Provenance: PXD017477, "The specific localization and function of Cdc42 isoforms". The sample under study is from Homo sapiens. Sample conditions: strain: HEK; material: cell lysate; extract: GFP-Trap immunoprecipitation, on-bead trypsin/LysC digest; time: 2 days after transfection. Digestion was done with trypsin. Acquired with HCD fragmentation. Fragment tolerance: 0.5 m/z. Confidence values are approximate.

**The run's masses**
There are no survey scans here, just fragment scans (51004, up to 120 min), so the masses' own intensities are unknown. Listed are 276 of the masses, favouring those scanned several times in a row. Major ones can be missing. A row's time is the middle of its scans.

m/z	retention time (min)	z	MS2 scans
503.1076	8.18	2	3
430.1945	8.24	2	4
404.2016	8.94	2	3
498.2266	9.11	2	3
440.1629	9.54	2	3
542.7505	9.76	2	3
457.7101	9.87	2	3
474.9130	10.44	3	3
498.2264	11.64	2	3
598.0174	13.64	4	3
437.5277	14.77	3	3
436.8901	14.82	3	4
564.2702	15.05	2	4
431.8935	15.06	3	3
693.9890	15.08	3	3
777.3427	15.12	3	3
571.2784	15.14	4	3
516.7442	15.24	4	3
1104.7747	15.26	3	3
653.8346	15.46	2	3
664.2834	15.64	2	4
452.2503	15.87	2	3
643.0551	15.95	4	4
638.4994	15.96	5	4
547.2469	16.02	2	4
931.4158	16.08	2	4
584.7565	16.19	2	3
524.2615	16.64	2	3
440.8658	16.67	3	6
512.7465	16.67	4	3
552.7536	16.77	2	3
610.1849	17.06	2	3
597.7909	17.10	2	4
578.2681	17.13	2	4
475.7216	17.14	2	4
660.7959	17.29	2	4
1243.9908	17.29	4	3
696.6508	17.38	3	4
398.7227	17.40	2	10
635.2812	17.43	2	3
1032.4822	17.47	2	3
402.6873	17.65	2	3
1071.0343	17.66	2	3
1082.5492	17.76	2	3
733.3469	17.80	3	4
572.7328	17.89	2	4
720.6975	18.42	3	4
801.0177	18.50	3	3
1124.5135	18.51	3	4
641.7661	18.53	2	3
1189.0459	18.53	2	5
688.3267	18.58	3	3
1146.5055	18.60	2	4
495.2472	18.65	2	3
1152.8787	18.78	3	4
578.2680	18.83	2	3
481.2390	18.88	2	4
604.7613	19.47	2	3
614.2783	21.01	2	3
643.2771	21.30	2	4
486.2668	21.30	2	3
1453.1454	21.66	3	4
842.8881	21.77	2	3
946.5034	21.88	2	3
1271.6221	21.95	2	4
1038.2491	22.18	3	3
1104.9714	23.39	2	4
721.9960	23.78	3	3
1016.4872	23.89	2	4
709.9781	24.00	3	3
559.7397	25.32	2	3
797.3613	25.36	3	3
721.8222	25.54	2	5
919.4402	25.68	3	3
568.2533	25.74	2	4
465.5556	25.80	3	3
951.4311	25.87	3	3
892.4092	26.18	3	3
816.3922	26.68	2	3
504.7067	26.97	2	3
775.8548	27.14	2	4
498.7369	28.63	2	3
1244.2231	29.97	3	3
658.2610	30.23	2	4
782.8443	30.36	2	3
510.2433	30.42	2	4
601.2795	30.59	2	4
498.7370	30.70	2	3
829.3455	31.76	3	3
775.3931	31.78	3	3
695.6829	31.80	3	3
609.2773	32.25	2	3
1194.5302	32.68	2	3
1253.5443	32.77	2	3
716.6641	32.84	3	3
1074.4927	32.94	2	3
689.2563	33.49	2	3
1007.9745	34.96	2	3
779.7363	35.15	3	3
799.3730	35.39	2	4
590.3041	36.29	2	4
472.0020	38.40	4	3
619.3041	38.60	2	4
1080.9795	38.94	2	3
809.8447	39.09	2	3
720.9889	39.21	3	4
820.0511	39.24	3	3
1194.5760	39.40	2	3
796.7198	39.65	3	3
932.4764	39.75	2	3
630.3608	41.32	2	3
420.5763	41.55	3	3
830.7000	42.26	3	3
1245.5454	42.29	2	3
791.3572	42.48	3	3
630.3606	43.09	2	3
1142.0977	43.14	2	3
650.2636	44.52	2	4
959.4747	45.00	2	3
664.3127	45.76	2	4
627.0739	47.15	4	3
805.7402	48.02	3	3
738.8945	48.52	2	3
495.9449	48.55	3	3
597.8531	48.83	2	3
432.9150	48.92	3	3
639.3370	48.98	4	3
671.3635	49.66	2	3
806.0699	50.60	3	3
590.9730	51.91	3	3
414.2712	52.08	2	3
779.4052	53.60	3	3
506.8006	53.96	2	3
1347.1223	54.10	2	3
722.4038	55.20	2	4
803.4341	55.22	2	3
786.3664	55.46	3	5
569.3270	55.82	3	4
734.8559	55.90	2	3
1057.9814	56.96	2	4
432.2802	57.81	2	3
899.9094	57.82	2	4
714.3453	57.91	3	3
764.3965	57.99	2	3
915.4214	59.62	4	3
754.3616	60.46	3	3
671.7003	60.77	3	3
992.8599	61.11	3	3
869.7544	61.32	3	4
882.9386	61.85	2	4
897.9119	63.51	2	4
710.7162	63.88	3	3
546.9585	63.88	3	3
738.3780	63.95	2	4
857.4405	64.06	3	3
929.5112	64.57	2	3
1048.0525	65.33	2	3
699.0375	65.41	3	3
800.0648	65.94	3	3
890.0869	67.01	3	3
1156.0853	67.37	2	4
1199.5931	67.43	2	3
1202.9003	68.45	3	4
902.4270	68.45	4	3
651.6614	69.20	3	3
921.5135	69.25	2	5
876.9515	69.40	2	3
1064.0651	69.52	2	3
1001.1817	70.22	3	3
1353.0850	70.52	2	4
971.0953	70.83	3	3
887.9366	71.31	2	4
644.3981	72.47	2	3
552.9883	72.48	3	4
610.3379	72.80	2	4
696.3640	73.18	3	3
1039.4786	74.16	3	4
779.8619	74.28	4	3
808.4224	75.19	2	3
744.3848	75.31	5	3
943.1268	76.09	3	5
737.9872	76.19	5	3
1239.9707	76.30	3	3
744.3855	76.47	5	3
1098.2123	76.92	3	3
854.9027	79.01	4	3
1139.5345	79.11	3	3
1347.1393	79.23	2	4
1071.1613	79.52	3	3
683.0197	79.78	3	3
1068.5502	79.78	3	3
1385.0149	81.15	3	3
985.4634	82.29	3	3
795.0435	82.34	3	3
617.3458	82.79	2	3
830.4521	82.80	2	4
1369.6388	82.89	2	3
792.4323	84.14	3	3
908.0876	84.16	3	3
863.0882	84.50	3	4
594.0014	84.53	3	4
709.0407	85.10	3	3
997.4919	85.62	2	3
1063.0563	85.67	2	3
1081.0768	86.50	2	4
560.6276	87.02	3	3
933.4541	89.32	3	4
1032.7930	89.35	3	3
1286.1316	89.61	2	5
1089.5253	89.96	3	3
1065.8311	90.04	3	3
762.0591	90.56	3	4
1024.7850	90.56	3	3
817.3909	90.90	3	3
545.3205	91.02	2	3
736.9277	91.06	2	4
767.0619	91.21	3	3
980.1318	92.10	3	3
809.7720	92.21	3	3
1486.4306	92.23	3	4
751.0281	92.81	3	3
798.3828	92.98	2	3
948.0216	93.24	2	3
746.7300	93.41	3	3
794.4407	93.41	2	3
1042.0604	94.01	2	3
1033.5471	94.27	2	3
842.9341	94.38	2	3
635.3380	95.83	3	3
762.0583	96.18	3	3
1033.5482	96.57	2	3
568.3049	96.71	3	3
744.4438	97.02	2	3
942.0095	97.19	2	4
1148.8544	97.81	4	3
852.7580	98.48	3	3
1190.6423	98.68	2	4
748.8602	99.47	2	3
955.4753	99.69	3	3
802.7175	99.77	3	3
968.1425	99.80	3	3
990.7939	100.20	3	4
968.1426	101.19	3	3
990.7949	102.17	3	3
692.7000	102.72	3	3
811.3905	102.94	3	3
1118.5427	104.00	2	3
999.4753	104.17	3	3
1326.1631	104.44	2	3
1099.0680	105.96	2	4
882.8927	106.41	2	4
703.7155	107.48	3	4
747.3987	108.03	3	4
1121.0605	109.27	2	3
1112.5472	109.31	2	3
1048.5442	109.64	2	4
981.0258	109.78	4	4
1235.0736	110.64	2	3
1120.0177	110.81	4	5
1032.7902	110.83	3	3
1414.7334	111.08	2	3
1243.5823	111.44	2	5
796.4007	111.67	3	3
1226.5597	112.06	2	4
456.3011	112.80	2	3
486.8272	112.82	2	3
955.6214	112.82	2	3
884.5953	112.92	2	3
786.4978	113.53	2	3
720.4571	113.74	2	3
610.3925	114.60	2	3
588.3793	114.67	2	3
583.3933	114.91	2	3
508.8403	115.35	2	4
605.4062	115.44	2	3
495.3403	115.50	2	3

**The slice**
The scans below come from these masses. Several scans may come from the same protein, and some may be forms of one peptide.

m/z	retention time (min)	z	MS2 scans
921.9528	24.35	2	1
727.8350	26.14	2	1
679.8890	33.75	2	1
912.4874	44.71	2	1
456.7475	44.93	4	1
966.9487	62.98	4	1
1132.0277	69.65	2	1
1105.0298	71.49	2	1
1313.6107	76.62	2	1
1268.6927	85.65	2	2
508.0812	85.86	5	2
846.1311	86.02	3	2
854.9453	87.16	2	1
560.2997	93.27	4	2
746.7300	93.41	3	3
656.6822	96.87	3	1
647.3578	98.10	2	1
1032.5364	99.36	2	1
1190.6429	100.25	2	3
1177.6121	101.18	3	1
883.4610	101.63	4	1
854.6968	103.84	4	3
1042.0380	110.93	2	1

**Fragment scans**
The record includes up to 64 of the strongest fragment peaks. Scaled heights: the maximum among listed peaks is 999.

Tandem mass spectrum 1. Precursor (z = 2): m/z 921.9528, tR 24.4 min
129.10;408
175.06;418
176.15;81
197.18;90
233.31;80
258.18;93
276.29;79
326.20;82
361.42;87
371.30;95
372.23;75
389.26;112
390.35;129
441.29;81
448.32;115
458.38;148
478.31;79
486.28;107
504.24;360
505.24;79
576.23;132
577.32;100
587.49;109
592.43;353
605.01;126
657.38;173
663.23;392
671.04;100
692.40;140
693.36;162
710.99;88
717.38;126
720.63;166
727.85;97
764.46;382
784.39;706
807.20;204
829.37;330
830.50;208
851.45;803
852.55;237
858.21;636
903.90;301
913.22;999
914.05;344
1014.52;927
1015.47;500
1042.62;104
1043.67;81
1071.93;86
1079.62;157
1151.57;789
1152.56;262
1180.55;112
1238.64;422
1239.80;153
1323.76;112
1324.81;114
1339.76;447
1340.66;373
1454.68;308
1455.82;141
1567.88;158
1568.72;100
Fragment ions: 175.06 is y1, 448.32 is y4, 592.43 is y6, 663.23 is y7, 764.46 is y8, 851.45 is y9, 1014.52 is y10, 1151.57 is y11, 576.23 is y11(2+), 1238.64 is y12, 1339.76 is y13, 1454.68 is y14, 727.85 is y14(2+), 1567.88 is y15, 784.39 is y15(2+), 858.21 is y16(2+), 276.29 is b2, 389.26 is b3, 504.24 is b4, 692.40 is b6, 829.37 is b7, 1079.62 is b9, 1180.55 is b10, 258.18 is b2-H2O, 371.30 is b3-H2O, 486.28 is b4-H2O, 587.49 is b5-H2O, 361.42 is y3 or a3, 913.22 is precursor-H2O(2+), 505.24 is b4 13C, 830.50 is b7 13C, 852.55 is y9 13C, 1015.47 is y10 13C, 1152.56 is y11 13C, 1239.80 is y12 13C, 1340.66 is y13 13C, 1455.82 is y14 13C, 1568.72 is y15 13C
Leading candidate: KFLDTSHYSTAGSSSVR
Reliability: 99%
From: Exocyst complex component 4 (EXOC4, Q96A65)

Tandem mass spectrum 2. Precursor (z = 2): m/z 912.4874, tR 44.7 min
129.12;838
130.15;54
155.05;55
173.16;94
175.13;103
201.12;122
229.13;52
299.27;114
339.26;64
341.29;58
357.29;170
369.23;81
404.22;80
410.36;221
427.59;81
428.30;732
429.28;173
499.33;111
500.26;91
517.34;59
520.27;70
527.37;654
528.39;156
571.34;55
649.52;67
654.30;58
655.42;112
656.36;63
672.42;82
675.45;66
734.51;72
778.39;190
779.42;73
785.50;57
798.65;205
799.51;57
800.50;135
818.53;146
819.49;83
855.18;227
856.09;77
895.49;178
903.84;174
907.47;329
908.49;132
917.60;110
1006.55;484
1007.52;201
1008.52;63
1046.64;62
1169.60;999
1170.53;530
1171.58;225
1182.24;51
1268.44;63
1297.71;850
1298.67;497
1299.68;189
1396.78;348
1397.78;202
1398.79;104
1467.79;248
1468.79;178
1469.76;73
Fragment ions: 175.13 is y1, 404.22 is y3, 517.34 is y4, 675.45 is y6, 778.39 is y7, 907.47 is y8, 1006.55 is y9, 1169.60 is y10, 1297.71 is y11, 649.52 is y11(2+), 1396.78 is y12, 1467.79 is y13, 734.51 is y13(2+), 798.65 is y14(2+), 855.18 is y15(2+), 229.13 is b2, 357.29 is b3, 428.30 is b4, 527.37 is b5, 655.42 is b6, 818.53 is b7, 917.60 is b8, 1046.64 is b9, 654.30 is b12(2+), 571.34 is y5-NH3, 339.26 is b3-H2O, 410.36 is b4-H2O, 800.50 is b7-H2O, 201.12 is a2, 499.33 is a5 or y4-H2O, 903.84 is precursor-H2O(2+), 429.28 is b4 13C, 528.39 is b5 13C, 656.36 is b6 13C, 779.42 is y7 13C, 819.49 is b7 13C, 908.49 is y8 13C, 1007.52 is y9 13C, 1170.53 is y10 13C, 1298.67 is y11 13C, 1397.78 is y12 13C, 1468.79 is y13 13C
Leading candidate: DLKAVKYVECSALTQR
Reliability: 90%
From: a variant or close relative of Cell division control protein 42 homolog (CDC42, P60953)

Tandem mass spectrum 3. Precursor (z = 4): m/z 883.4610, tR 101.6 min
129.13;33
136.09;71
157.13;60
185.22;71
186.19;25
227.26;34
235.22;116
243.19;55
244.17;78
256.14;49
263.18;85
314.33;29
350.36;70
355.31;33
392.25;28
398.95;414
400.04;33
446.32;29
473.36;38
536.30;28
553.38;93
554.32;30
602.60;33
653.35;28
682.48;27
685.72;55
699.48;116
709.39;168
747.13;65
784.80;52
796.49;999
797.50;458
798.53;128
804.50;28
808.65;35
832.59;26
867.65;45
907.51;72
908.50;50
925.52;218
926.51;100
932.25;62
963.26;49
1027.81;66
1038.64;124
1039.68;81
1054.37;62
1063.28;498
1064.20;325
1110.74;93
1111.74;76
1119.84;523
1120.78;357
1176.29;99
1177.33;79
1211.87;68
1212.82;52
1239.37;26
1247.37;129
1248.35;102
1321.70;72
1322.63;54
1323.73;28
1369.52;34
Fragment ions: 244.17 is y2, 473.36 is y4, 699.48 is y6, 350.36 is y6(2+), 796.49 is y7, 398.95 is y7(2+), 925.52 is y8, 1038.64 is y9, 263.18 is b2, 392.25 is b3, 653.35 is b6, 1321.70 is b12, 963.26 is b17(2+), 1027.81 is b18(2+), 1063.28 is b19(2+), 709.39 is b19(3+), 1119.84 is b20(2+), 1176.29 is b21(2+), 1211.87 is b22(2+), 1247.37 is b23(2+), 129.13 is y1-H2O, 227.26 is y2-NH3, 355.31 is y3-NH3, 682.48 is y6-NH3, 907.51 is y8-H2O, 1110.74 is b20-H2O(2+), 235.22 is a2, 797.50 is y7 13C, 926.51 is y8 13C, 1039.68 is y9 13C, 1322.63 is b12 13C
Leading candidate: YVECSALTQRGLKNVFDEAILAALEPPETQPK
Reliability: 90%
From: a variant or close relative of Cell division control protein 42 homolog (CDC42, P60953)

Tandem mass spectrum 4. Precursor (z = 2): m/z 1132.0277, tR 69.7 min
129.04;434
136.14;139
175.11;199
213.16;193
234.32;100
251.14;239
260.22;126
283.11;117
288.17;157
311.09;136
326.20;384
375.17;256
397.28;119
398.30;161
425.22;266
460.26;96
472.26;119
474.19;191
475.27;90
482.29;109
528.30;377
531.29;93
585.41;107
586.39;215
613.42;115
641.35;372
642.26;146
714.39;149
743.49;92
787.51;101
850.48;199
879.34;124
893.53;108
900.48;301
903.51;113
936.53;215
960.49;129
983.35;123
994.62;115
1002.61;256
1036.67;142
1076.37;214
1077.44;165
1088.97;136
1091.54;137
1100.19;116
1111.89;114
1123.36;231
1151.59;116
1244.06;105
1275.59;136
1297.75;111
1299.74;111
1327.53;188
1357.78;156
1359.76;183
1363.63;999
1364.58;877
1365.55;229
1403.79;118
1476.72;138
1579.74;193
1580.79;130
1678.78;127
Fragment ions: 175.11 is y1, 288.17 is y2, 375.17 is y3, 850.48 is y8, 1151.59 is y11, 1363.63 is y13, 1476.72 is y14, 1579.74 is y15, 1678.78 is y16, 1002.61 is y19(2+), 260.22 is b2, 472.26 is b4, 585.41 is b5, 787.51 is b7, 900.48 is b8, 1123.36 is precursor-H2O(2+), 1364.58 is y13 13C, 1580.79 is y15 13C
Leading candidate: MKPDIVCIPDDADMGTADSLR
Reliability: 90%
From: Translation initiation factor eIF2B subunit gamma (EIF2B3, Q9NR50)

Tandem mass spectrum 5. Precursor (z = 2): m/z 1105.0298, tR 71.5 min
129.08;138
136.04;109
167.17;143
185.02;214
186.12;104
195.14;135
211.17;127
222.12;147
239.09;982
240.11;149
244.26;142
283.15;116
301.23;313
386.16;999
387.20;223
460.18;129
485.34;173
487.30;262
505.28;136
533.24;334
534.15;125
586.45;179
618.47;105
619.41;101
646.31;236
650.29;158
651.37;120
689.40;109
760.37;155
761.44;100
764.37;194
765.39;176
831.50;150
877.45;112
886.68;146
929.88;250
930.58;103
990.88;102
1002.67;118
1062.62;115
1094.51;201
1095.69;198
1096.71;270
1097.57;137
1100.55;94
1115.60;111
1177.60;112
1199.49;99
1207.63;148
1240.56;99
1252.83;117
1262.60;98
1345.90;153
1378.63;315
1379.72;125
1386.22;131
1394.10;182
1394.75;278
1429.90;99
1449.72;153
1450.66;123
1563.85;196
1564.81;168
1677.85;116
Fragment ions: 244.26 is y2, 301.23 is y3, 487.30 is y5, 650.29 is y6, 764.37 is y7, 877.45 is y8, 1094.51 is y10, 1207.63 is y11, 1378.63 is y13, 1449.72 is y14, 1563.85 is y15, 239.09 is b2, 386.16 is b3, 533.24 is b4, 646.31 is b5, 760.37 is b6, 831.50 is b7, 1115.60 is b10, 129.08 is y1-H2O, 283.15 is y3-H2O, 222.12 is b2-NH3, 211.17 is a2, 505.28 is a4, 136.04 is Y immonium, 387.20 is b3 13C, 534.15 is b4 13C, 761.44 is b6 13C, 1379.72 is y13 13C, 1450.66 is y14 13C, 1564.81 is y15 13C
Leading candidate: THFFLNAGNLCNLNYGEGPK
Reliability: 90%
From: Sorting and assembly machinery component 50 homolog (SAMM50, Q9Y512)

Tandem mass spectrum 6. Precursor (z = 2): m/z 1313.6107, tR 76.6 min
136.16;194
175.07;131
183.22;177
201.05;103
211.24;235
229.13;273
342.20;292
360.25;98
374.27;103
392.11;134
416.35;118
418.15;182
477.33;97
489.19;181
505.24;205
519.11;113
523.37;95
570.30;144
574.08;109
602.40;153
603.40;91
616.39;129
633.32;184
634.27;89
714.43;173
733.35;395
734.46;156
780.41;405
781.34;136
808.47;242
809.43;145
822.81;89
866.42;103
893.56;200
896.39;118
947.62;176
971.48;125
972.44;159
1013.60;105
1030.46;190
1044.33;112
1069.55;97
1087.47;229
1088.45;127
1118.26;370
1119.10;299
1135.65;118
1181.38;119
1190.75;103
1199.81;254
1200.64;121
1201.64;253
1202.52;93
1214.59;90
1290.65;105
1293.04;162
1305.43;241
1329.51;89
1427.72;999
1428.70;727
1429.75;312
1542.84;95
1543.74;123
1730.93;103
Fragment ions: 175.07 is y1, 416.35 is y3, 633.32 is y5, 780.41 is y6, 893.56 is y7, 1030.46 is y8, 1087.47 is y9, 1201.64 is y10, 1427.72 is y12, 714.43 is y12(2+), 1542.84 is y13, 1730.93 is y15, 947.62 is y16(2+), 1118.26 is y19(2+), 1199.81 is y20(2+), 229.13 is b2, 392.11 is b3, 489.19 is b4, 602.40 is b5, 733.35 is b6, 896.39 is b7, 616.39 is y5-NH3, 1190.75 is y20-H2O(2+), 211.24 is b2-H2O, 374.27 is b3-H2O, 201.05 is a2, 1069.55 is y9-H2O or y18(2+), 136.16 is Y immonium, 634.27 is y5 13C, 734.46 is b6 13C, 781.34 is y6 13C, 1088.45 is y9 13C, 1202.52 is y10 13C, 1428.70 is y12 13C
Leading candidate: VEYPIMYSTDPENGHIFNCIQR
Reliability: 90%
From: Glutathione S-transferase 3, mitochondrial (MGST3, O14880)

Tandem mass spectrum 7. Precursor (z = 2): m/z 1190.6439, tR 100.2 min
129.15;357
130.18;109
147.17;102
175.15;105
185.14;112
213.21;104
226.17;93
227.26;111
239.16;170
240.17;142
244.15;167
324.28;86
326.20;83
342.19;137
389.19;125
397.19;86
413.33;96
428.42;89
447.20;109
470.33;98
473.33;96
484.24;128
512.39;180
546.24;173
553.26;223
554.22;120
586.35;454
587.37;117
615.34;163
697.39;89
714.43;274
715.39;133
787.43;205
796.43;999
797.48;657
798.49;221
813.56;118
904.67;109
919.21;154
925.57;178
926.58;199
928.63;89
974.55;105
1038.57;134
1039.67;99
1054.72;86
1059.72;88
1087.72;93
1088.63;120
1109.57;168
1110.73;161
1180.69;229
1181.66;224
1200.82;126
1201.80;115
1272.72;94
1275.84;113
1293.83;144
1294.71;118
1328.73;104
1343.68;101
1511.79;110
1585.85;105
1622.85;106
Compared with scan 3, the neutral mass is about 1150.54 Da lighter. Recurring here: scan 3's y2, y4, y7, y8 and y9.
Fragment ions: 147.17 is y1, 244.15 is y2, 473.33 is y4, 796.43 is y7, 925.57 is y8, 1038.57 is y9, 1109.57 is y10, 1180.69 is y11, 1293.83 is y12, 413.33 is b4, 512.39 is b5, 974.55 is b9, 1087.72 is b10, 1200.82 is b11, 129.15 is y1-H2O, 226.17 is y2-H2O, 227.26 is y2-NH3, 1059.72 is a10, 797.48 is y7 13C, 1039.67 is y9 13C, 1201.80 is b11 13C, 1294.71 is y12 13C
Leading candidate: GLKNVFDEAILAALEPPETQPK
Reliability: 99%
From: a variant or close relative of Cell division control protein 42 homolog (CDC42, P60953)

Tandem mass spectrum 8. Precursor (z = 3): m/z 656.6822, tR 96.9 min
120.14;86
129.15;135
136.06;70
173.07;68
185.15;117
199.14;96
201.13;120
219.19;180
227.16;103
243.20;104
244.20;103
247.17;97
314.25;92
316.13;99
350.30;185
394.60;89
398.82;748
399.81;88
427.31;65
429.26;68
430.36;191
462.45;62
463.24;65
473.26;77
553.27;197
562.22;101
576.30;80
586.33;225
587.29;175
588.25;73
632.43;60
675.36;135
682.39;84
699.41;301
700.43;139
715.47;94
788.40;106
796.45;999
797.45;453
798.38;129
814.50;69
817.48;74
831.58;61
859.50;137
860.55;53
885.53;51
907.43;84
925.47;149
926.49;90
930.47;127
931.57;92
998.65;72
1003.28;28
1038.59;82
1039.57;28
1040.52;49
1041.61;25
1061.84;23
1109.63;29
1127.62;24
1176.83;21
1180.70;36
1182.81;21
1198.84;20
Against scan 7, the neutral mass is about 412.25 Da lighter. Shared peaks include scan 7's y2, y7, y8, y9, y10 and y11. Shifted by that mass: that scan's b9 to 562.22 (b5 here), b10 to 675.36 (b6 here), b11 to 788.40 (b7 here).
Fragment ions: 244.20 is y2, 699.41 is y6, 350.30 is y6(2+), 796.45 is y7, 398.82 is y7(2+), 925.47 is y8, 1038.59 is y9, 1109.63 is y10, 1180.70 is y11, 247.17 is b2, 562.22 is b5, 675.36 is b6, 788.40 is b7, 859.50 is b8, 430.36 is b8(2+), 930.47 is b9, 129.15 is y1-H2O, 227.16 is y2-NH3, 682.39 is y6-NH3, 907.43 is y8-H2O, 219.19 is a2, 831.58 is a8, 120.14 is F immonium, 700.43 is y6 13C, 797.45 is y7 13C, 860.55 is b8 13C, 926.49 is y8 13C, 931.57 is b9 13C, 1039.57 is y9 13C
Leading candidate: VFDEAILAALEPPETQPK
Reliability: 99%
From: a variant or close relative of Cell division control protein 42 homolog (CDC42, P60953)

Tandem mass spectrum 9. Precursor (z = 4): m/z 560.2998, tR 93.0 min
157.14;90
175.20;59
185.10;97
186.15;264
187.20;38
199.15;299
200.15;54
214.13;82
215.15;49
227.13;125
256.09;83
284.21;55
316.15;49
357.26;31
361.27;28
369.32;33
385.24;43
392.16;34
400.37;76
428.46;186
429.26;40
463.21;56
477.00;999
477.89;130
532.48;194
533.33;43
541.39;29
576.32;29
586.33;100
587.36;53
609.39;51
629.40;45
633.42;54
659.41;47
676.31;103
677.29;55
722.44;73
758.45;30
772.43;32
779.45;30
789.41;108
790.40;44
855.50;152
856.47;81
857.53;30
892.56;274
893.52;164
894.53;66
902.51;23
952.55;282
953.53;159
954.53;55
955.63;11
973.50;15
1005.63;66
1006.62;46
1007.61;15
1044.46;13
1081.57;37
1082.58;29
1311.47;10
Fragment ions: 175.20 is y1, 400.37 is y3, 629.40 is y5, 758.45 is y6, 855.50 is y7, 428.46 is y7(2+), 952.55 is y8, 477.00 is y8(2+), 1081.57 is y9, 541.39 is y9(2+), 633.42 is y11(2+), 214.13 is b2, 361.27 is b3, 676.31 is b6, 789.41 is b7, 902.51 is b8, 973.50 is b9, 1044.46 is b10, 157.14 is y1-H2O, 772.43 is b7-NH3, 186.15 is a2, 677.29 is b6 13C, 790.40 is b7 13C, 856.47 is y7 13C, 953.53 is y8 13C, 1082.58 is y9 13C
Leading candidate: NVFDEAILAALEPPETQPKR
Reliability: 99%
From: a variant or close relative of Cell division control protein 42 homolog (CDC42, P60953)

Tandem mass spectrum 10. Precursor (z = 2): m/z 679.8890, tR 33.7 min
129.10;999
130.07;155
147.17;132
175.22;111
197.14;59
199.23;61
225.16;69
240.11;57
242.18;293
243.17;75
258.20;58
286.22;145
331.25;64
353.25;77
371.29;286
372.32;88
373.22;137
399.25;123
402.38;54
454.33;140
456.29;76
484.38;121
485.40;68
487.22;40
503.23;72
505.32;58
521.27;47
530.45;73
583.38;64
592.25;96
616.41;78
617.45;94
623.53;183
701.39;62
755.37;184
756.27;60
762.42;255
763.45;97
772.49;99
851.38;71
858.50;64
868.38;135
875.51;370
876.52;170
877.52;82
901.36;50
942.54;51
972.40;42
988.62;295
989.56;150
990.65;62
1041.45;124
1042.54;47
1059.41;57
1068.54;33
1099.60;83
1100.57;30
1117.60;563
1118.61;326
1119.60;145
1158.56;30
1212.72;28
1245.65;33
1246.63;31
Fragment ions: 147.17 is y1, 331.25 is y3, 402.38 is y4, 530.45 is y5, 762.42 is y7, 875.51 is y8, 988.62 is y9, 1117.60 is y10, 1245.65 is y11, 623.53 is y11(2+), 242.18 is b2, 371.29 is b3, 484.38 is b4, 1099.60 is b10, 1212.72 is b11, 129.10 is y1-H2O, 858.50 is y8-NH3, 225.16 is b2-NH3, 353.25 is b3-H2O, 456.29 is a4, 372.32 is b3 13C, 763.45 is y7 13C, 876.52 is y8 13C, 989.56 is y9 13C, 1118.61 is y10 13C, 1246.63 is y11 13C
Leading candidate: LKEIICEQAAIK
Reliability: 90%
From: Exocyst complex component 4 (EXOC4, Q96A65)

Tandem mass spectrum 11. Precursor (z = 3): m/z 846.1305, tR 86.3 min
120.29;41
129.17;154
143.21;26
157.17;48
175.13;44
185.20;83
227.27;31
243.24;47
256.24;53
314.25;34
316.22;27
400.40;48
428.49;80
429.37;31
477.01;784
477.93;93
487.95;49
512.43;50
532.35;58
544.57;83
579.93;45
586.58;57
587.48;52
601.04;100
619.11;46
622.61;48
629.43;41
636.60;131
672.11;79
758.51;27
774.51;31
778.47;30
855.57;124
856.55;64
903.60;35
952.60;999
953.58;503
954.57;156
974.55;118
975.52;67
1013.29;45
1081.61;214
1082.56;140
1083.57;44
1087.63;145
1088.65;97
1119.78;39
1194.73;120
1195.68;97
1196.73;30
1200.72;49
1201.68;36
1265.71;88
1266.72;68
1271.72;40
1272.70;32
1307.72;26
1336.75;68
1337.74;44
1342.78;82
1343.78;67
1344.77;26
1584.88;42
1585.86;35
Against scan 7, this peptide measures about 156.10 Da heavier. Shared peaks include that scan's b5, b9, b10 and b11. Shifted by that mass: scan 7's y2 to 400.40 (y3 here), y4 to 629.43 (y5 here), y7 to 952.60 (y8 here), y8 to 1081.61 (y9 here), y9 to 1194.73 (y10 here).
Fragment ions: 175.13 is y1, 400.40 is y3, 629.43 is y5, 758.51 is y6, 855.57 is y7, 428.49 is y7(2+), 952.60 is y8, 477.01 is y8(2+), 1081.61 is y9, 1194.73 is y10, 1265.71 is y11, 1336.75 is y12, 1013.29 is y18(2+), 1119.78 is y20(2+), 512.43 is b5, 774.51 is b7, 903.60 is b8, 974.55 is b9, 487.95 is b9(2+), 1087.63 is b10, 544.57 is b10(2+), 1200.72 is b11, 601.04 is b11(2+), 1271.72 is b12, 636.60 is b12(2+), 1342.78 is b13, 672.11 is b13(2+), 1584.88 is b15, 157.17 is y1-H2O, 143.21 is a2, 856.55 is y7 13C, 953.58 is y8 13C, 975.52 is b9 13C, 1082.56 is y9 13C, 1088.65 is b10 13C, 1195.68 is y10 13C, 1201.68 is b11 13C, 1266.72 is y11 13C, 1272.70 is b12 13C, 1337.74 is y12 13C, 1343.78 is b13 13C, 1585.86 is b15 13C
Leading candidate: GLKNVFDEAILAALEPPETQPKR
Reliability: 99%
From: a variant or close relative of Cell division control protein 42 homolog (CDC42, P60953)

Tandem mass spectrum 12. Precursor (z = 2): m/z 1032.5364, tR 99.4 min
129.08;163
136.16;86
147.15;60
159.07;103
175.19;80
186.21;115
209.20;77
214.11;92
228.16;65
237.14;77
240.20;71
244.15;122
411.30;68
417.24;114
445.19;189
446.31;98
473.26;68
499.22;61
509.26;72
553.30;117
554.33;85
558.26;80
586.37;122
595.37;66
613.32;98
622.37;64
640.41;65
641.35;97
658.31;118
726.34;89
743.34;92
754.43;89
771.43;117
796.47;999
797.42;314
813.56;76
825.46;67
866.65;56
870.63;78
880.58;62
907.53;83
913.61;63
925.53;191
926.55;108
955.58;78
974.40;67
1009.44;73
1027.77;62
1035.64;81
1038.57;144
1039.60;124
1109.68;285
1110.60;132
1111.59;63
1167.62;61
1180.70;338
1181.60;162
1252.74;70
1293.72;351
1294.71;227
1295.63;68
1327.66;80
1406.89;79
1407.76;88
Against scan 8, the neutral mass is about 96.03 Da heavier. Shared peaks include that scan's y2, y7, y8, y9, y10 and y11. Shifted by that mass: scan 8's b5 to 658.31 (b6 here), b6 to 771.43 (b7 here), b8 to 955.58 (b9 here).
Fragment ions: 147.15 is y1, 244.15 is y2, 473.26 is y4, 796.47 is y7, 925.53 is y8, 1038.57 is y9, 1109.68 is y10, 1180.70 is y11, 1293.72 is y12, 1406.89 is y13, 214.11 is b2, 658.31 is b6, 771.43 is b7, 955.58 is b9, 129.08 is y1-H2O, 907.53 is y8-H2O, 640.41 is b6-H2O, 641.35 is b6-NH3, 754.43 is b7-NH3, 1009.44 is b10-NH3, 186.21 is a2, 743.34 is a7, 797.42 is y7 13C, 926.55 is y8 13C, 1110.60 is y10 13C, 1181.60 is y11 13C, 1294.71 is y12 13C
Leading candidate: NVFD(-18.01)EAILAALEPPETQPK
Reliability: 55%
Lower-ranked matches: NVFDE(-18.01)AILAALEPPETQPK (confidence 35%)
From: a variant or close relative of Cell division control protein 42 homolog (CDC42, P60953)

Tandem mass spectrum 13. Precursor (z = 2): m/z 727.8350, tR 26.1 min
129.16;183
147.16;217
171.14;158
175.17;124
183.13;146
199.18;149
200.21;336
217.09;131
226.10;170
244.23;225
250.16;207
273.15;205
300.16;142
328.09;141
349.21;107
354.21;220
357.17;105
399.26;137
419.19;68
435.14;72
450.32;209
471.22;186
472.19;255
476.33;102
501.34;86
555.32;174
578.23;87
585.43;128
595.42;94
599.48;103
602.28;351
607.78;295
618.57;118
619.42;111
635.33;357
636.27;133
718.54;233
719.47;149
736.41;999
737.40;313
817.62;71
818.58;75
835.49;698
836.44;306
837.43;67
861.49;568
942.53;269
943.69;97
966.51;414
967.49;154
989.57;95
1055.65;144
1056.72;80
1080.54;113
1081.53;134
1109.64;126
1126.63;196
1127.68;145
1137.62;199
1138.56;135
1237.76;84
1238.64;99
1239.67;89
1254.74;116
Fragment ions: 147.16 is y1, 250.16 is y2, 349.21 is y3, 450.32 is y4, 578.23 is y5, 635.33 is y6, 736.41 is y7, 835.49 is y8, 966.51 is y9, 1080.54 is y10, 1137.62 is y11, 1238.64 is y12, 217.09 is b2, 129.16 is y1-H2O, 817.62 is y8-H2O, 818.58 is y8-NH3, 199.18 is b2-H2O, 300.16 is b3-H2O, 357.17 is b4-H2O, 471.22 is b5-H2O, 472.19 is b5-NH3, 602.28 is b6-H2O, 636.27 is y6 13C, 737.40 is y7 13C, 836.44 is y8 13C, 967.49 is y9 13C, 1138.56 is y11 13C, 1239.67 is y12 13C
Leading candidate: ESTGNMVTGQTVCK
Reliability: 90%
From: Condensin complex subunit 1 (NCAPD2, Q15021)

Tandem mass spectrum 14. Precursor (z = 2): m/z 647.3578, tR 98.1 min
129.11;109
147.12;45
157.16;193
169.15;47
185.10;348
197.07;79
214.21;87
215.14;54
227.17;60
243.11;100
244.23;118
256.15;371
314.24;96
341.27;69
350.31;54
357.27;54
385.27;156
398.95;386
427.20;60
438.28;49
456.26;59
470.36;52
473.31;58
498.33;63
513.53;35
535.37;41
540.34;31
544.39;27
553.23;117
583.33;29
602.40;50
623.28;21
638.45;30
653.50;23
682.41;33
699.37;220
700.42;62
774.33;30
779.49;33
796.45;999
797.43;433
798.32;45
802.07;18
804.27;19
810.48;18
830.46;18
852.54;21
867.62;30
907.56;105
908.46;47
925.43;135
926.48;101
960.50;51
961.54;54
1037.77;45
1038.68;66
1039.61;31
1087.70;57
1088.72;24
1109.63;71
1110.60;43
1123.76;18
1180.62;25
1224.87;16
Against scan 8, the neutral mass is about 674.32 Da lighter. The peaks in common include that scan's y6, y6(2+), y7, y7(2+), y8, y9, y10 and y11. Shifted by that mass: that scan's b8 to 185.10 (b2 here), b9 to 256.15 (b3 here).
Fragment ions: 147.12 is y1, 244.23 is y2, 473.31 is y4, 602.40 is y5, 699.37 is y6, 350.31 is y6(2+), 796.45 is y7, 398.95 is y7(2+), 925.43 is y8, 1038.68 is y9, 1109.63 is y10, 1180.62 is y11, 185.10 is b2, 256.15 is b3, 498.33 is b5, 129.11 is y1-H2O, 227.17 is y2-NH3, 456.26 is y4-NH3, 682.41 is y6-NH3, 779.49 is y7-NH3, 907.56 is y8-H2O, 157.16 is a2, 341.27 is a4, 470.36 is a5, 638.45 is precursor-H2O(2+), 700.42 is y6 13C, 797.43 is y7 13C, 926.48 is y8 13C, 1039.61 is y9 13C, 1110.60 is y10 13C
Leading candidate: LAALEPPETQPK
Reliability: 99%
From: a variant or close relative of Cell division control protein 42 homolog (CDC42, P60953)

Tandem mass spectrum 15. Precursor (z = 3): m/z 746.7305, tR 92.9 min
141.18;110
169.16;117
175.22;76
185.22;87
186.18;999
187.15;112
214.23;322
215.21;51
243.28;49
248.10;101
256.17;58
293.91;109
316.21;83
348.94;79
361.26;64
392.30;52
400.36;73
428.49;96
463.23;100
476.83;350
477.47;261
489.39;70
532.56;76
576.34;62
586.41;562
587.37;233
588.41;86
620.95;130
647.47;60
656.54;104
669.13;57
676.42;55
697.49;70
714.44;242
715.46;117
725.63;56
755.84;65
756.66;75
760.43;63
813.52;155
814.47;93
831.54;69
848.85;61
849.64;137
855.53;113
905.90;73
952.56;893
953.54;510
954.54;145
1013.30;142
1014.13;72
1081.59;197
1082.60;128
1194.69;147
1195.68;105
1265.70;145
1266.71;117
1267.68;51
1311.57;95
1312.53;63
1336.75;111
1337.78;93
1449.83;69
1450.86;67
Same neutral mass as scan 9, at another charge and at about the same time. Shared peaks include that scan's b6, y1, y3, y7, y7(2+), y8, y8(2+) and y9.
Fragment ions: 175.22 is y1, 400.36 is y3, 855.53 is y7, 428.49 is y7(2+), 952.56 is y8, 476.83 is y8(2+), 1081.59 is y9, 1194.69 is y10, 1265.70 is y11, 1336.75 is y12, 669.13 is y12(2+), 1449.83 is y13, 725.63 is y13(2+), 1013.30 is y18(2+), 214.23 is b2, 361.26 is b3, 676.42 is b6, 186.18 is a2, 953.54 is y8 13C, 1082.60 is y9 13C, 1195.68 is y10 13C, 1266.71 is y11 13C, 1337.78 is y12 13C, 1450.86 is y13 13C
Leading candidate: NVFDEAILAALEPPETQPKR
Reliability: 99%
From: a variant or close relative of Cell division control protein 42 homolog (CDC42, P60953)

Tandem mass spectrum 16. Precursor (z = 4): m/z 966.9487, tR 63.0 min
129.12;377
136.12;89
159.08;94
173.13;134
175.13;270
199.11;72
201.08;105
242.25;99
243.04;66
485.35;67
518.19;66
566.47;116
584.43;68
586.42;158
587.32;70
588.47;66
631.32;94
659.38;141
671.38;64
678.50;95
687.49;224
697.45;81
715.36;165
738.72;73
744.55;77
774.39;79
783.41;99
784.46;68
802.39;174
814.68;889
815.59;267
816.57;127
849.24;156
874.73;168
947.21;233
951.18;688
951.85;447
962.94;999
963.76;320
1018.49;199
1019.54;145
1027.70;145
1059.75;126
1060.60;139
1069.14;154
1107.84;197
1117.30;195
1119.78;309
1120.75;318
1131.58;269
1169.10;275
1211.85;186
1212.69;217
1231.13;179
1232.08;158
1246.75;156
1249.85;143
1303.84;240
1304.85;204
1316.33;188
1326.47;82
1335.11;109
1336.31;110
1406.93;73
Fragment ions: no ion series assigned
Leading candidate: none found

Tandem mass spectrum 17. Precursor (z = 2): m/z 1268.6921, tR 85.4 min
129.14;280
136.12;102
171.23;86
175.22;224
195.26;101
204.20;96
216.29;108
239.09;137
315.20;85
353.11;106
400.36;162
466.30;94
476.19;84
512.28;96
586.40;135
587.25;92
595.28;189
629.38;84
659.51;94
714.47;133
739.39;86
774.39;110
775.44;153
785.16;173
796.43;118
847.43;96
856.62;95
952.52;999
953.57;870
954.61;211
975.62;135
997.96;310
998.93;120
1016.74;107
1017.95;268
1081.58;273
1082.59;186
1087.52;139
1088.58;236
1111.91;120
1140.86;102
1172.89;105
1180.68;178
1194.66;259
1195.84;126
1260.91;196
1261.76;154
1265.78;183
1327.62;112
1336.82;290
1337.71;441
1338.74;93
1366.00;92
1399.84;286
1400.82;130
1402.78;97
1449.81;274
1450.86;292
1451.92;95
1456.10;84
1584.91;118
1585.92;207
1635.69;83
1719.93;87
The same neutral mass as scan 11, at another charge. The peaks in common include scan 11's y1, y3, y5, y8, y9, y10, y11 and y12.
Fragment ions: 175.22 is y1, 400.36 is y3, 629.38 is y5, 952.52 is y8, 1081.58 is y9, 1194.66 is y10, 1265.78 is y11, 1336.82 is y12, 1449.81 is y13, 171.23 is b2, 512.28 is b5, 659.51 is b6, 774.39 is b7, 1087.52 is b10, 1584.91 is b15, 1082.59 is y9 13C, 1195.84 is y10 13C, 1450.86 is y13 13C
Leading candidate: GLKNVFDEAILAALEPPETQPKR
Reliability: 99%
From: a variant or close relative of Cell division control protein 42 homolog (CDC42, P60953)

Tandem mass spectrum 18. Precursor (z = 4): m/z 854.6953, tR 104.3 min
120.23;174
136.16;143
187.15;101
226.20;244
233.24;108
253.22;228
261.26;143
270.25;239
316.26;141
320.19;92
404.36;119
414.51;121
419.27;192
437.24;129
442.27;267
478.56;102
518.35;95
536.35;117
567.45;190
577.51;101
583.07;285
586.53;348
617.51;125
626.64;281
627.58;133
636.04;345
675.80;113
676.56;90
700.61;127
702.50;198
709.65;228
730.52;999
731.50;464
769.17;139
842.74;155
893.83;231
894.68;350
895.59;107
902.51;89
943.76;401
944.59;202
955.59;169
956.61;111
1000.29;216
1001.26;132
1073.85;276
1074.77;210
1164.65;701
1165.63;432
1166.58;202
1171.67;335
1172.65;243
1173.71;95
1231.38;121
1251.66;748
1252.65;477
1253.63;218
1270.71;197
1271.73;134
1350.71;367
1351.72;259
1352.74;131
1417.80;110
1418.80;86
Fragment ions: 404.36 is y3, 617.51 is y5, 1164.65 is y10, 583.07 is y10(2+), 1251.66 is y11, 1350.71 is y12, 769.17 is y14(2+), 842.74 is y15(2+), 943.76 is y17(2+), 1000.29 is y18(2+), 1073.85 is y19(2+), 1231.38 is y22(2+), 270.25 is b2, 567.45 is b5, 730.52 is b6, 414.51 is b7(2+), 955.59 is b8, 478.56 is b8(2+), 1171.67 is b10, 586.53 is b10(2+), 1270.71 is b11, 636.04 is b11(2+), 1417.80 is b12, 709.65 is b12(2+), 253.22 is b2-NH3, 702.50 is a6, 120.23 is F immonium, 136.16 is Y immonium, 731.50 is b6 13C, 956.61 is b8 13C, 1165.63 is y10 13C, 1172.65 is b10 13C, 1252.65 is y11 13C, 1271.73 is b11 13C, 1351.72 is y12 13C, 1418.80 is b12 13C
Leading candidate: LRPLSYPQTDVFLVCFSVVSPSSFENVKEK
Reliability: 90%
From: Cell division control protein 42 homolog (CDC42, P60953)

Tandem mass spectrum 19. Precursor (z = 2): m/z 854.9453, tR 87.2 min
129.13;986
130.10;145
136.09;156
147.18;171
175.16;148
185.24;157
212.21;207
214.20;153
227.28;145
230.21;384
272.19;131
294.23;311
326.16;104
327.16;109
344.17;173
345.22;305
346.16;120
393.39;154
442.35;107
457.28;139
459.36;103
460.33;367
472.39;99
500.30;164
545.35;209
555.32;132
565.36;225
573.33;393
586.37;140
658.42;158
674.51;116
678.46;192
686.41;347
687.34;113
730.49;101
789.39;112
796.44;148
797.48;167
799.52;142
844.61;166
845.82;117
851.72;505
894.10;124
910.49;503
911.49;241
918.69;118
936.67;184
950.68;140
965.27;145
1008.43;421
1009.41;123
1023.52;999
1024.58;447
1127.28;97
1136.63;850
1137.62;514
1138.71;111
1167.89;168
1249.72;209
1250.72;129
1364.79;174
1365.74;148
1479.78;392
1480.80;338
Fragment ions: 147.18 is y1, 294.23 is y2, 393.39 is y3, 565.36 is y5, 678.46 is y6, 910.49 is y8, 1023.52 is y9, 1136.63 is y10, 1249.72 is y11, 1364.79 is y12, 1479.78 is y13, 230.21 is b2, 345.22 is b3, 460.33 is b4, 573.33 is b5, 686.41 is b6, 799.52 is b7, 129.13 is y1-H2O, 212.21 is b2-H2O, 327.16 is b3-H2O, 442.35 is b4-H2O, 555.32 is b5-H2O, 545.35 is a5, 658.42 is a6, 687.34 is b6 13C, 911.49 is y8 13C, 1024.58 is y9 13C, 1137.62 is y10 13C, 1250.72 is y11 13C, 1365.74 is y12 13C, 1480.80 is y13 13C
Leading candidate: TKDDIIICEIGDVFK
Reliability: 90%
From: Sorting and assembly machinery component 50 homolog (SAMM50, Q9Y512)

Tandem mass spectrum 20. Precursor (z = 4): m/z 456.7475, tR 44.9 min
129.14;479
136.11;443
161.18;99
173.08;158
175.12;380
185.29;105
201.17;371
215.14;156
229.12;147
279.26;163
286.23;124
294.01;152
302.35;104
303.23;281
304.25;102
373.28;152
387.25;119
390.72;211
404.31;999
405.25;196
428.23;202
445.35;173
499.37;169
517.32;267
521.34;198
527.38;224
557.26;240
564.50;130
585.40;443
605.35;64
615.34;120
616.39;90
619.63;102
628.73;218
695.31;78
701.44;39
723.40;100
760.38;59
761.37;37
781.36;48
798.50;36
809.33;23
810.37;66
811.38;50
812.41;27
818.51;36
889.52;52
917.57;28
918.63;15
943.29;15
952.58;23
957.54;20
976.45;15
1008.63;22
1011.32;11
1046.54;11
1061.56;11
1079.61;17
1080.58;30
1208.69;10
Same neutral mass as scan 2, in a different charge state and at about the same time. The peaks in common include that scan's b5, b7, b8, b9, y1, y3, y4 and y14(2+).
Fragment ions: 175.12 is y1, 303.23 is y2, 404.31 is y3, 517.32 is y4, 585.40 is y10(2+), 798.50 is y14(2+), 229.12 is b2, 428.23 is b4, 527.38 is b5, 818.51 is b7, 917.57 is b8, 1046.54 is b9, 387.25 is y3-NH3, 760.38 is y7-H2O, 445.35 is y8-H2O(2+), 201.17 is a2, 499.37 is a5 or y4-H2O, 136.11 is Y immonium, 405.25 is y3 13C, 918.63 is b8 13C
Leading candidate: DLKAVKYVECSALTQR
Reliability: 90%
From: a variant or close relative of Cell division control protein 42 homolog (CDC42, P60953)

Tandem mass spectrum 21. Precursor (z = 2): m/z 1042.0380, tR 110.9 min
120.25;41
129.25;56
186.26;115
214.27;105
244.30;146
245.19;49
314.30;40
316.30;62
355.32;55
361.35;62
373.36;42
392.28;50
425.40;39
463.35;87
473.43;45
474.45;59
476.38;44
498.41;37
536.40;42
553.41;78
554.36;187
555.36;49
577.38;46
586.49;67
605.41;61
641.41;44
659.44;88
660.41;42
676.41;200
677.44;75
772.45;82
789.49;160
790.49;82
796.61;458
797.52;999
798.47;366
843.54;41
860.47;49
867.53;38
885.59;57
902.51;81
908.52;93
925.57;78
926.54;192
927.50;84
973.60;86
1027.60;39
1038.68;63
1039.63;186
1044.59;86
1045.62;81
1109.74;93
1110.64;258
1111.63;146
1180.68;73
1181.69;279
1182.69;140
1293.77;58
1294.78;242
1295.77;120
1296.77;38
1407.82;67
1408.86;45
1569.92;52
Compared with scan 15, this peptide measures about 155.11 Da lighter. Shared peaks include that scan's b2, b3 and b6. Shifted by that mass: scan 15's y8 to 797.52 (y7 here), y9 to 926.54 (y8 here), y10 to 1039.63 (y9 here), y11 to 1110.64 (y10 here), y12 to 1181.69 (y11 here).
Fragment ions: 244.30 is y2, 373.36 is y3, 474.45 is y4, 797.52 is y7, 926.54 is y8, 1039.63 is y9, 1110.64 is y10, 1181.69 is y11, 1294.78 is y12, 1407.82 is y13, 214.27 is b2, 361.35 is b3, 476.38 is b4, 605.41 is b5, 676.41 is b6, 789.49 is b7, 902.51 is b8, 973.60 is b9, 1044.59 is b10, 129.25 is y1-H2O, 355.32 is y3-H2O, 586.49 is y5-NH3, 908.52 is y8-H2O, 659.44 is b6-NH3, 772.45 is b7-NH3, 885.59 is b8-NH3, 1027.60 is b10-NH3, 186.26 is a2, 577.38 is a5, 120.25 is F immonium, 660.41 is b6-NH3 13C, 677.44 is b6 13C, 790.49 is b7 13C, 798.47 is y7 13C, 927.50 is y8 13C, 1111.63 is y10 13C, 1182.69 is y11 13C, 1295.77 is y12 13C, 1408.86 is y13 13C
Leading candidate: NVFDEAILAALEPPETQ(+0.98)PK
Reliability: 95%
From: a variant or close relative of Cell division control protein 42 homolog (CDC42, P60953)

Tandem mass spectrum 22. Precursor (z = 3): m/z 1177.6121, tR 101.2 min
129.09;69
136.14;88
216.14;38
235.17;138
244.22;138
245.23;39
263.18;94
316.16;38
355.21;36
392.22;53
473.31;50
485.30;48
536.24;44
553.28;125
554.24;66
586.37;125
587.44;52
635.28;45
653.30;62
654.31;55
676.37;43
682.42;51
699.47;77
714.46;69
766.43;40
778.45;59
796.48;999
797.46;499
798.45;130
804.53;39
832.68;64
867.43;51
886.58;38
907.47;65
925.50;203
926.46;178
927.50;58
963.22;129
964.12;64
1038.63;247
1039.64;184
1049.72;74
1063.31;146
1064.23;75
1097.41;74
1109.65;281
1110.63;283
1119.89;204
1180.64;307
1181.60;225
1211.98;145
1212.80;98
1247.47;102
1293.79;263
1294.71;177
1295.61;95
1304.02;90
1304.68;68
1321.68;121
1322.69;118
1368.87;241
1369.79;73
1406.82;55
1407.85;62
Same neutral mass as scan 3, at another charge and at about the same time. The peaks in common include scan 3's b22(2+), b23(2+), y2, y4, y6, y7, y8 and y9.
Fragment ions: 244.22 is y2, 473.31 is y4, 699.47 is y6, 796.48 is y7, 925.50 is y8, 1038.63 is y9, 1109.65 is y10, 1180.64 is y11, 1293.79 is y12, 1406.82 is y13, 263.18 is b2, 392.22 is b3, 653.30 is b6, 766.43 is b7, 867.43 is b8, 1321.68 is b12, 963.22 is b17(2+), 1063.31 is b19(2+), 1119.89 is b20(2+), 1211.98 is b22(2+), 1247.47 is b23(2+), 1304.02 is b24(2+), 129.09 is y1-H2O, 355.21 is y3-NH3, 682.42 is y6-NH3, 778.45 is y7-H2O, 907.47 is y8-H2O, 635.28 is b6-H2O, 1304.68 is b12-NH3, 1110.63 is b20-H2O(2+), 1407.85 is b26-H2O(2+), 235.17 is a2, 136.14 is Y immonium, 797.46 is y7 13C, 1039.64 is y9 13C, 1181.60 is y11 13C, 1294.71 is y12 13C, 1322.69 is b12 13C
Leading candidate: YVECSALTQRGLKNVFDEAILAALEPPETQPK
Reliability: 90%
From: a variant or close relative of Cell division control protein 42 homolog (CDC42, P60953)

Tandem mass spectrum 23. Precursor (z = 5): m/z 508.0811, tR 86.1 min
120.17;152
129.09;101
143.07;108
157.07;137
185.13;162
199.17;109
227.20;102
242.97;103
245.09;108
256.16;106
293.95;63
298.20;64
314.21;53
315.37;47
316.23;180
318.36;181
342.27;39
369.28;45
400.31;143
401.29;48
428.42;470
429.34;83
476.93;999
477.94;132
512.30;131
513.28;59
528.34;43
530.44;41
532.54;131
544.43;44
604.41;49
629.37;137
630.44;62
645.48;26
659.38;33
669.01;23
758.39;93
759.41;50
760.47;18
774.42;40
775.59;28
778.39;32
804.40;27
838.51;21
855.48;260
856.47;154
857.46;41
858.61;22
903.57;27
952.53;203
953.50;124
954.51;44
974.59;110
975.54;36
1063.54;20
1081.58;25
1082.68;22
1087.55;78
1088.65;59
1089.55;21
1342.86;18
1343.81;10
Same neutral mass as scan 17, in a different charge state. Shared peaks include that scan's b5, b6, b7, b10, y3, y5, y8 and y9.
Fragment ions: 400.31 is y3, 528.34 is y4, 629.37 is y5, 758.39 is y6, 855.48 is y7, 428.42 is y7(2+), 952.53 is y8, 476.93 is y8(2+), 1081.58 is y9, 669.01 is y12(2+), 512.30 is b5, 659.38 is b6, 774.42 is b7, 903.57 is b8, 974.59 is b9, 1087.55 is b10, 544.43 is b10(2+), 1342.86 is b13, 157.07 is y1-H2O, 838.51 is y7-NH3, 1063.54 is y9-H2O, 143.07 is a2, 120.17 is F immonium, 401.29 is y3 13C, 513.28 is b5 13C, 630.44 is y5 13C, 759.41 is y6 13C, 856.47 is y7 13C, 953.50 is y8 13C, 975.54 is b9 13C, 1088.65 is b10 13C, 1343.81 is b13 13C
Leading candidate: GLKNVFDEAILAALEPPETQPKR
Reliability: 99%
From: a variant or close relative of Cell division control protein 42 homolog (CDC42, P60953)

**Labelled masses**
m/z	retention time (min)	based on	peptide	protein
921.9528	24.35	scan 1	KFLDTSHYSTAGSSSVR	EXOC4
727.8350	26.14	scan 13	ESTGNMVTGQTVCK	NCAPD2
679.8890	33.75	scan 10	LKEIICEQAAIK	EXOC4
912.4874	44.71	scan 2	DLKAVKYVECSALTQR	a variant or close relative of CDC42
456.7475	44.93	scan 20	DLKAVKYVECSALTQR	a variant or close relative of CDC42
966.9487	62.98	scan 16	unlabelled	-
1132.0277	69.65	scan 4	MKPDIVCIPDDADMGTADSLR	EIF2B3
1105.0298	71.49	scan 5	THFFLNAGNLCNLNYGEGPK	SAMM50
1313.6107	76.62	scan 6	VEYPIMYSTDPENGHIFNCIQR	MGST3
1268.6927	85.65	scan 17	GLKNVFDEAILAALEPPETQPKR	a variant or close relative of CDC42
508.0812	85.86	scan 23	GLKNVFDEAILAALEPPETQPKR	a variant or close relative of CDC42
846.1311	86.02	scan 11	GLKNVFDEAILAALEPPETQPKR	a variant or close relative of CDC42
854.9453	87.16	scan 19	TKDDIIICEIGDVFK	SAMM50
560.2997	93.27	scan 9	NVFDEAILAALEPPETQPKR	a variant or close relative of CDC42
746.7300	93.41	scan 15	NVFDEAILAALEPPETQPKR	a variant or close relative of CDC42
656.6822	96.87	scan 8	VFDEAILAALEPPETQPK	a variant or close relative of CDC42
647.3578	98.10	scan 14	LAALEPPETQPK	a variant or close relative of CDC42
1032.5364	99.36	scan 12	NVFD(-18.01)EAILAALEPPETQPK (site uncertain)	a variant or close relative of CDC42
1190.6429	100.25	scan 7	GLKNVFDEAILAALEPPETQPK	a variant or close relative of CDC42
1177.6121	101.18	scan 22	YVECSALTQRGLKNVFDEAILAALEPPETQPK	a variant or close relative of CDC42
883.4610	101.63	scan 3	YVECSALTQRGLKNVFDEAILAALEPPETQPK	a variant or close relative of CDC42
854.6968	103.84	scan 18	LRPLSYPQTDVFLVCFSVVSPSSFENVKEK	CDC42
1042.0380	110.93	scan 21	NVFDEAILAALEPPETQ(+0.98)PK	a variant or close relative of CDC42

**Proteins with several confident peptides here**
- Scans 1 and 10: 2 peptides of Exocyst complex component 4 (EXOC4, Q96A65). These scans cover residues 240-256 and 952-963 of its 974 residues.
- Scans 2, 3, 7, 8, 9, 11, 12, 14, 15, 17, 18, 20, 21, 22 and 23: 9 peptides of Cell division control protein 42 homolog (CDC42, P60953) or of its close relatives.
- Scans 5 and 19: 2 peptides of Sorting and assembly machinery component 50 homolog (SAMM50, Q9Y512). These scans cover residues 58-72 and 393-412 of its 469 residues.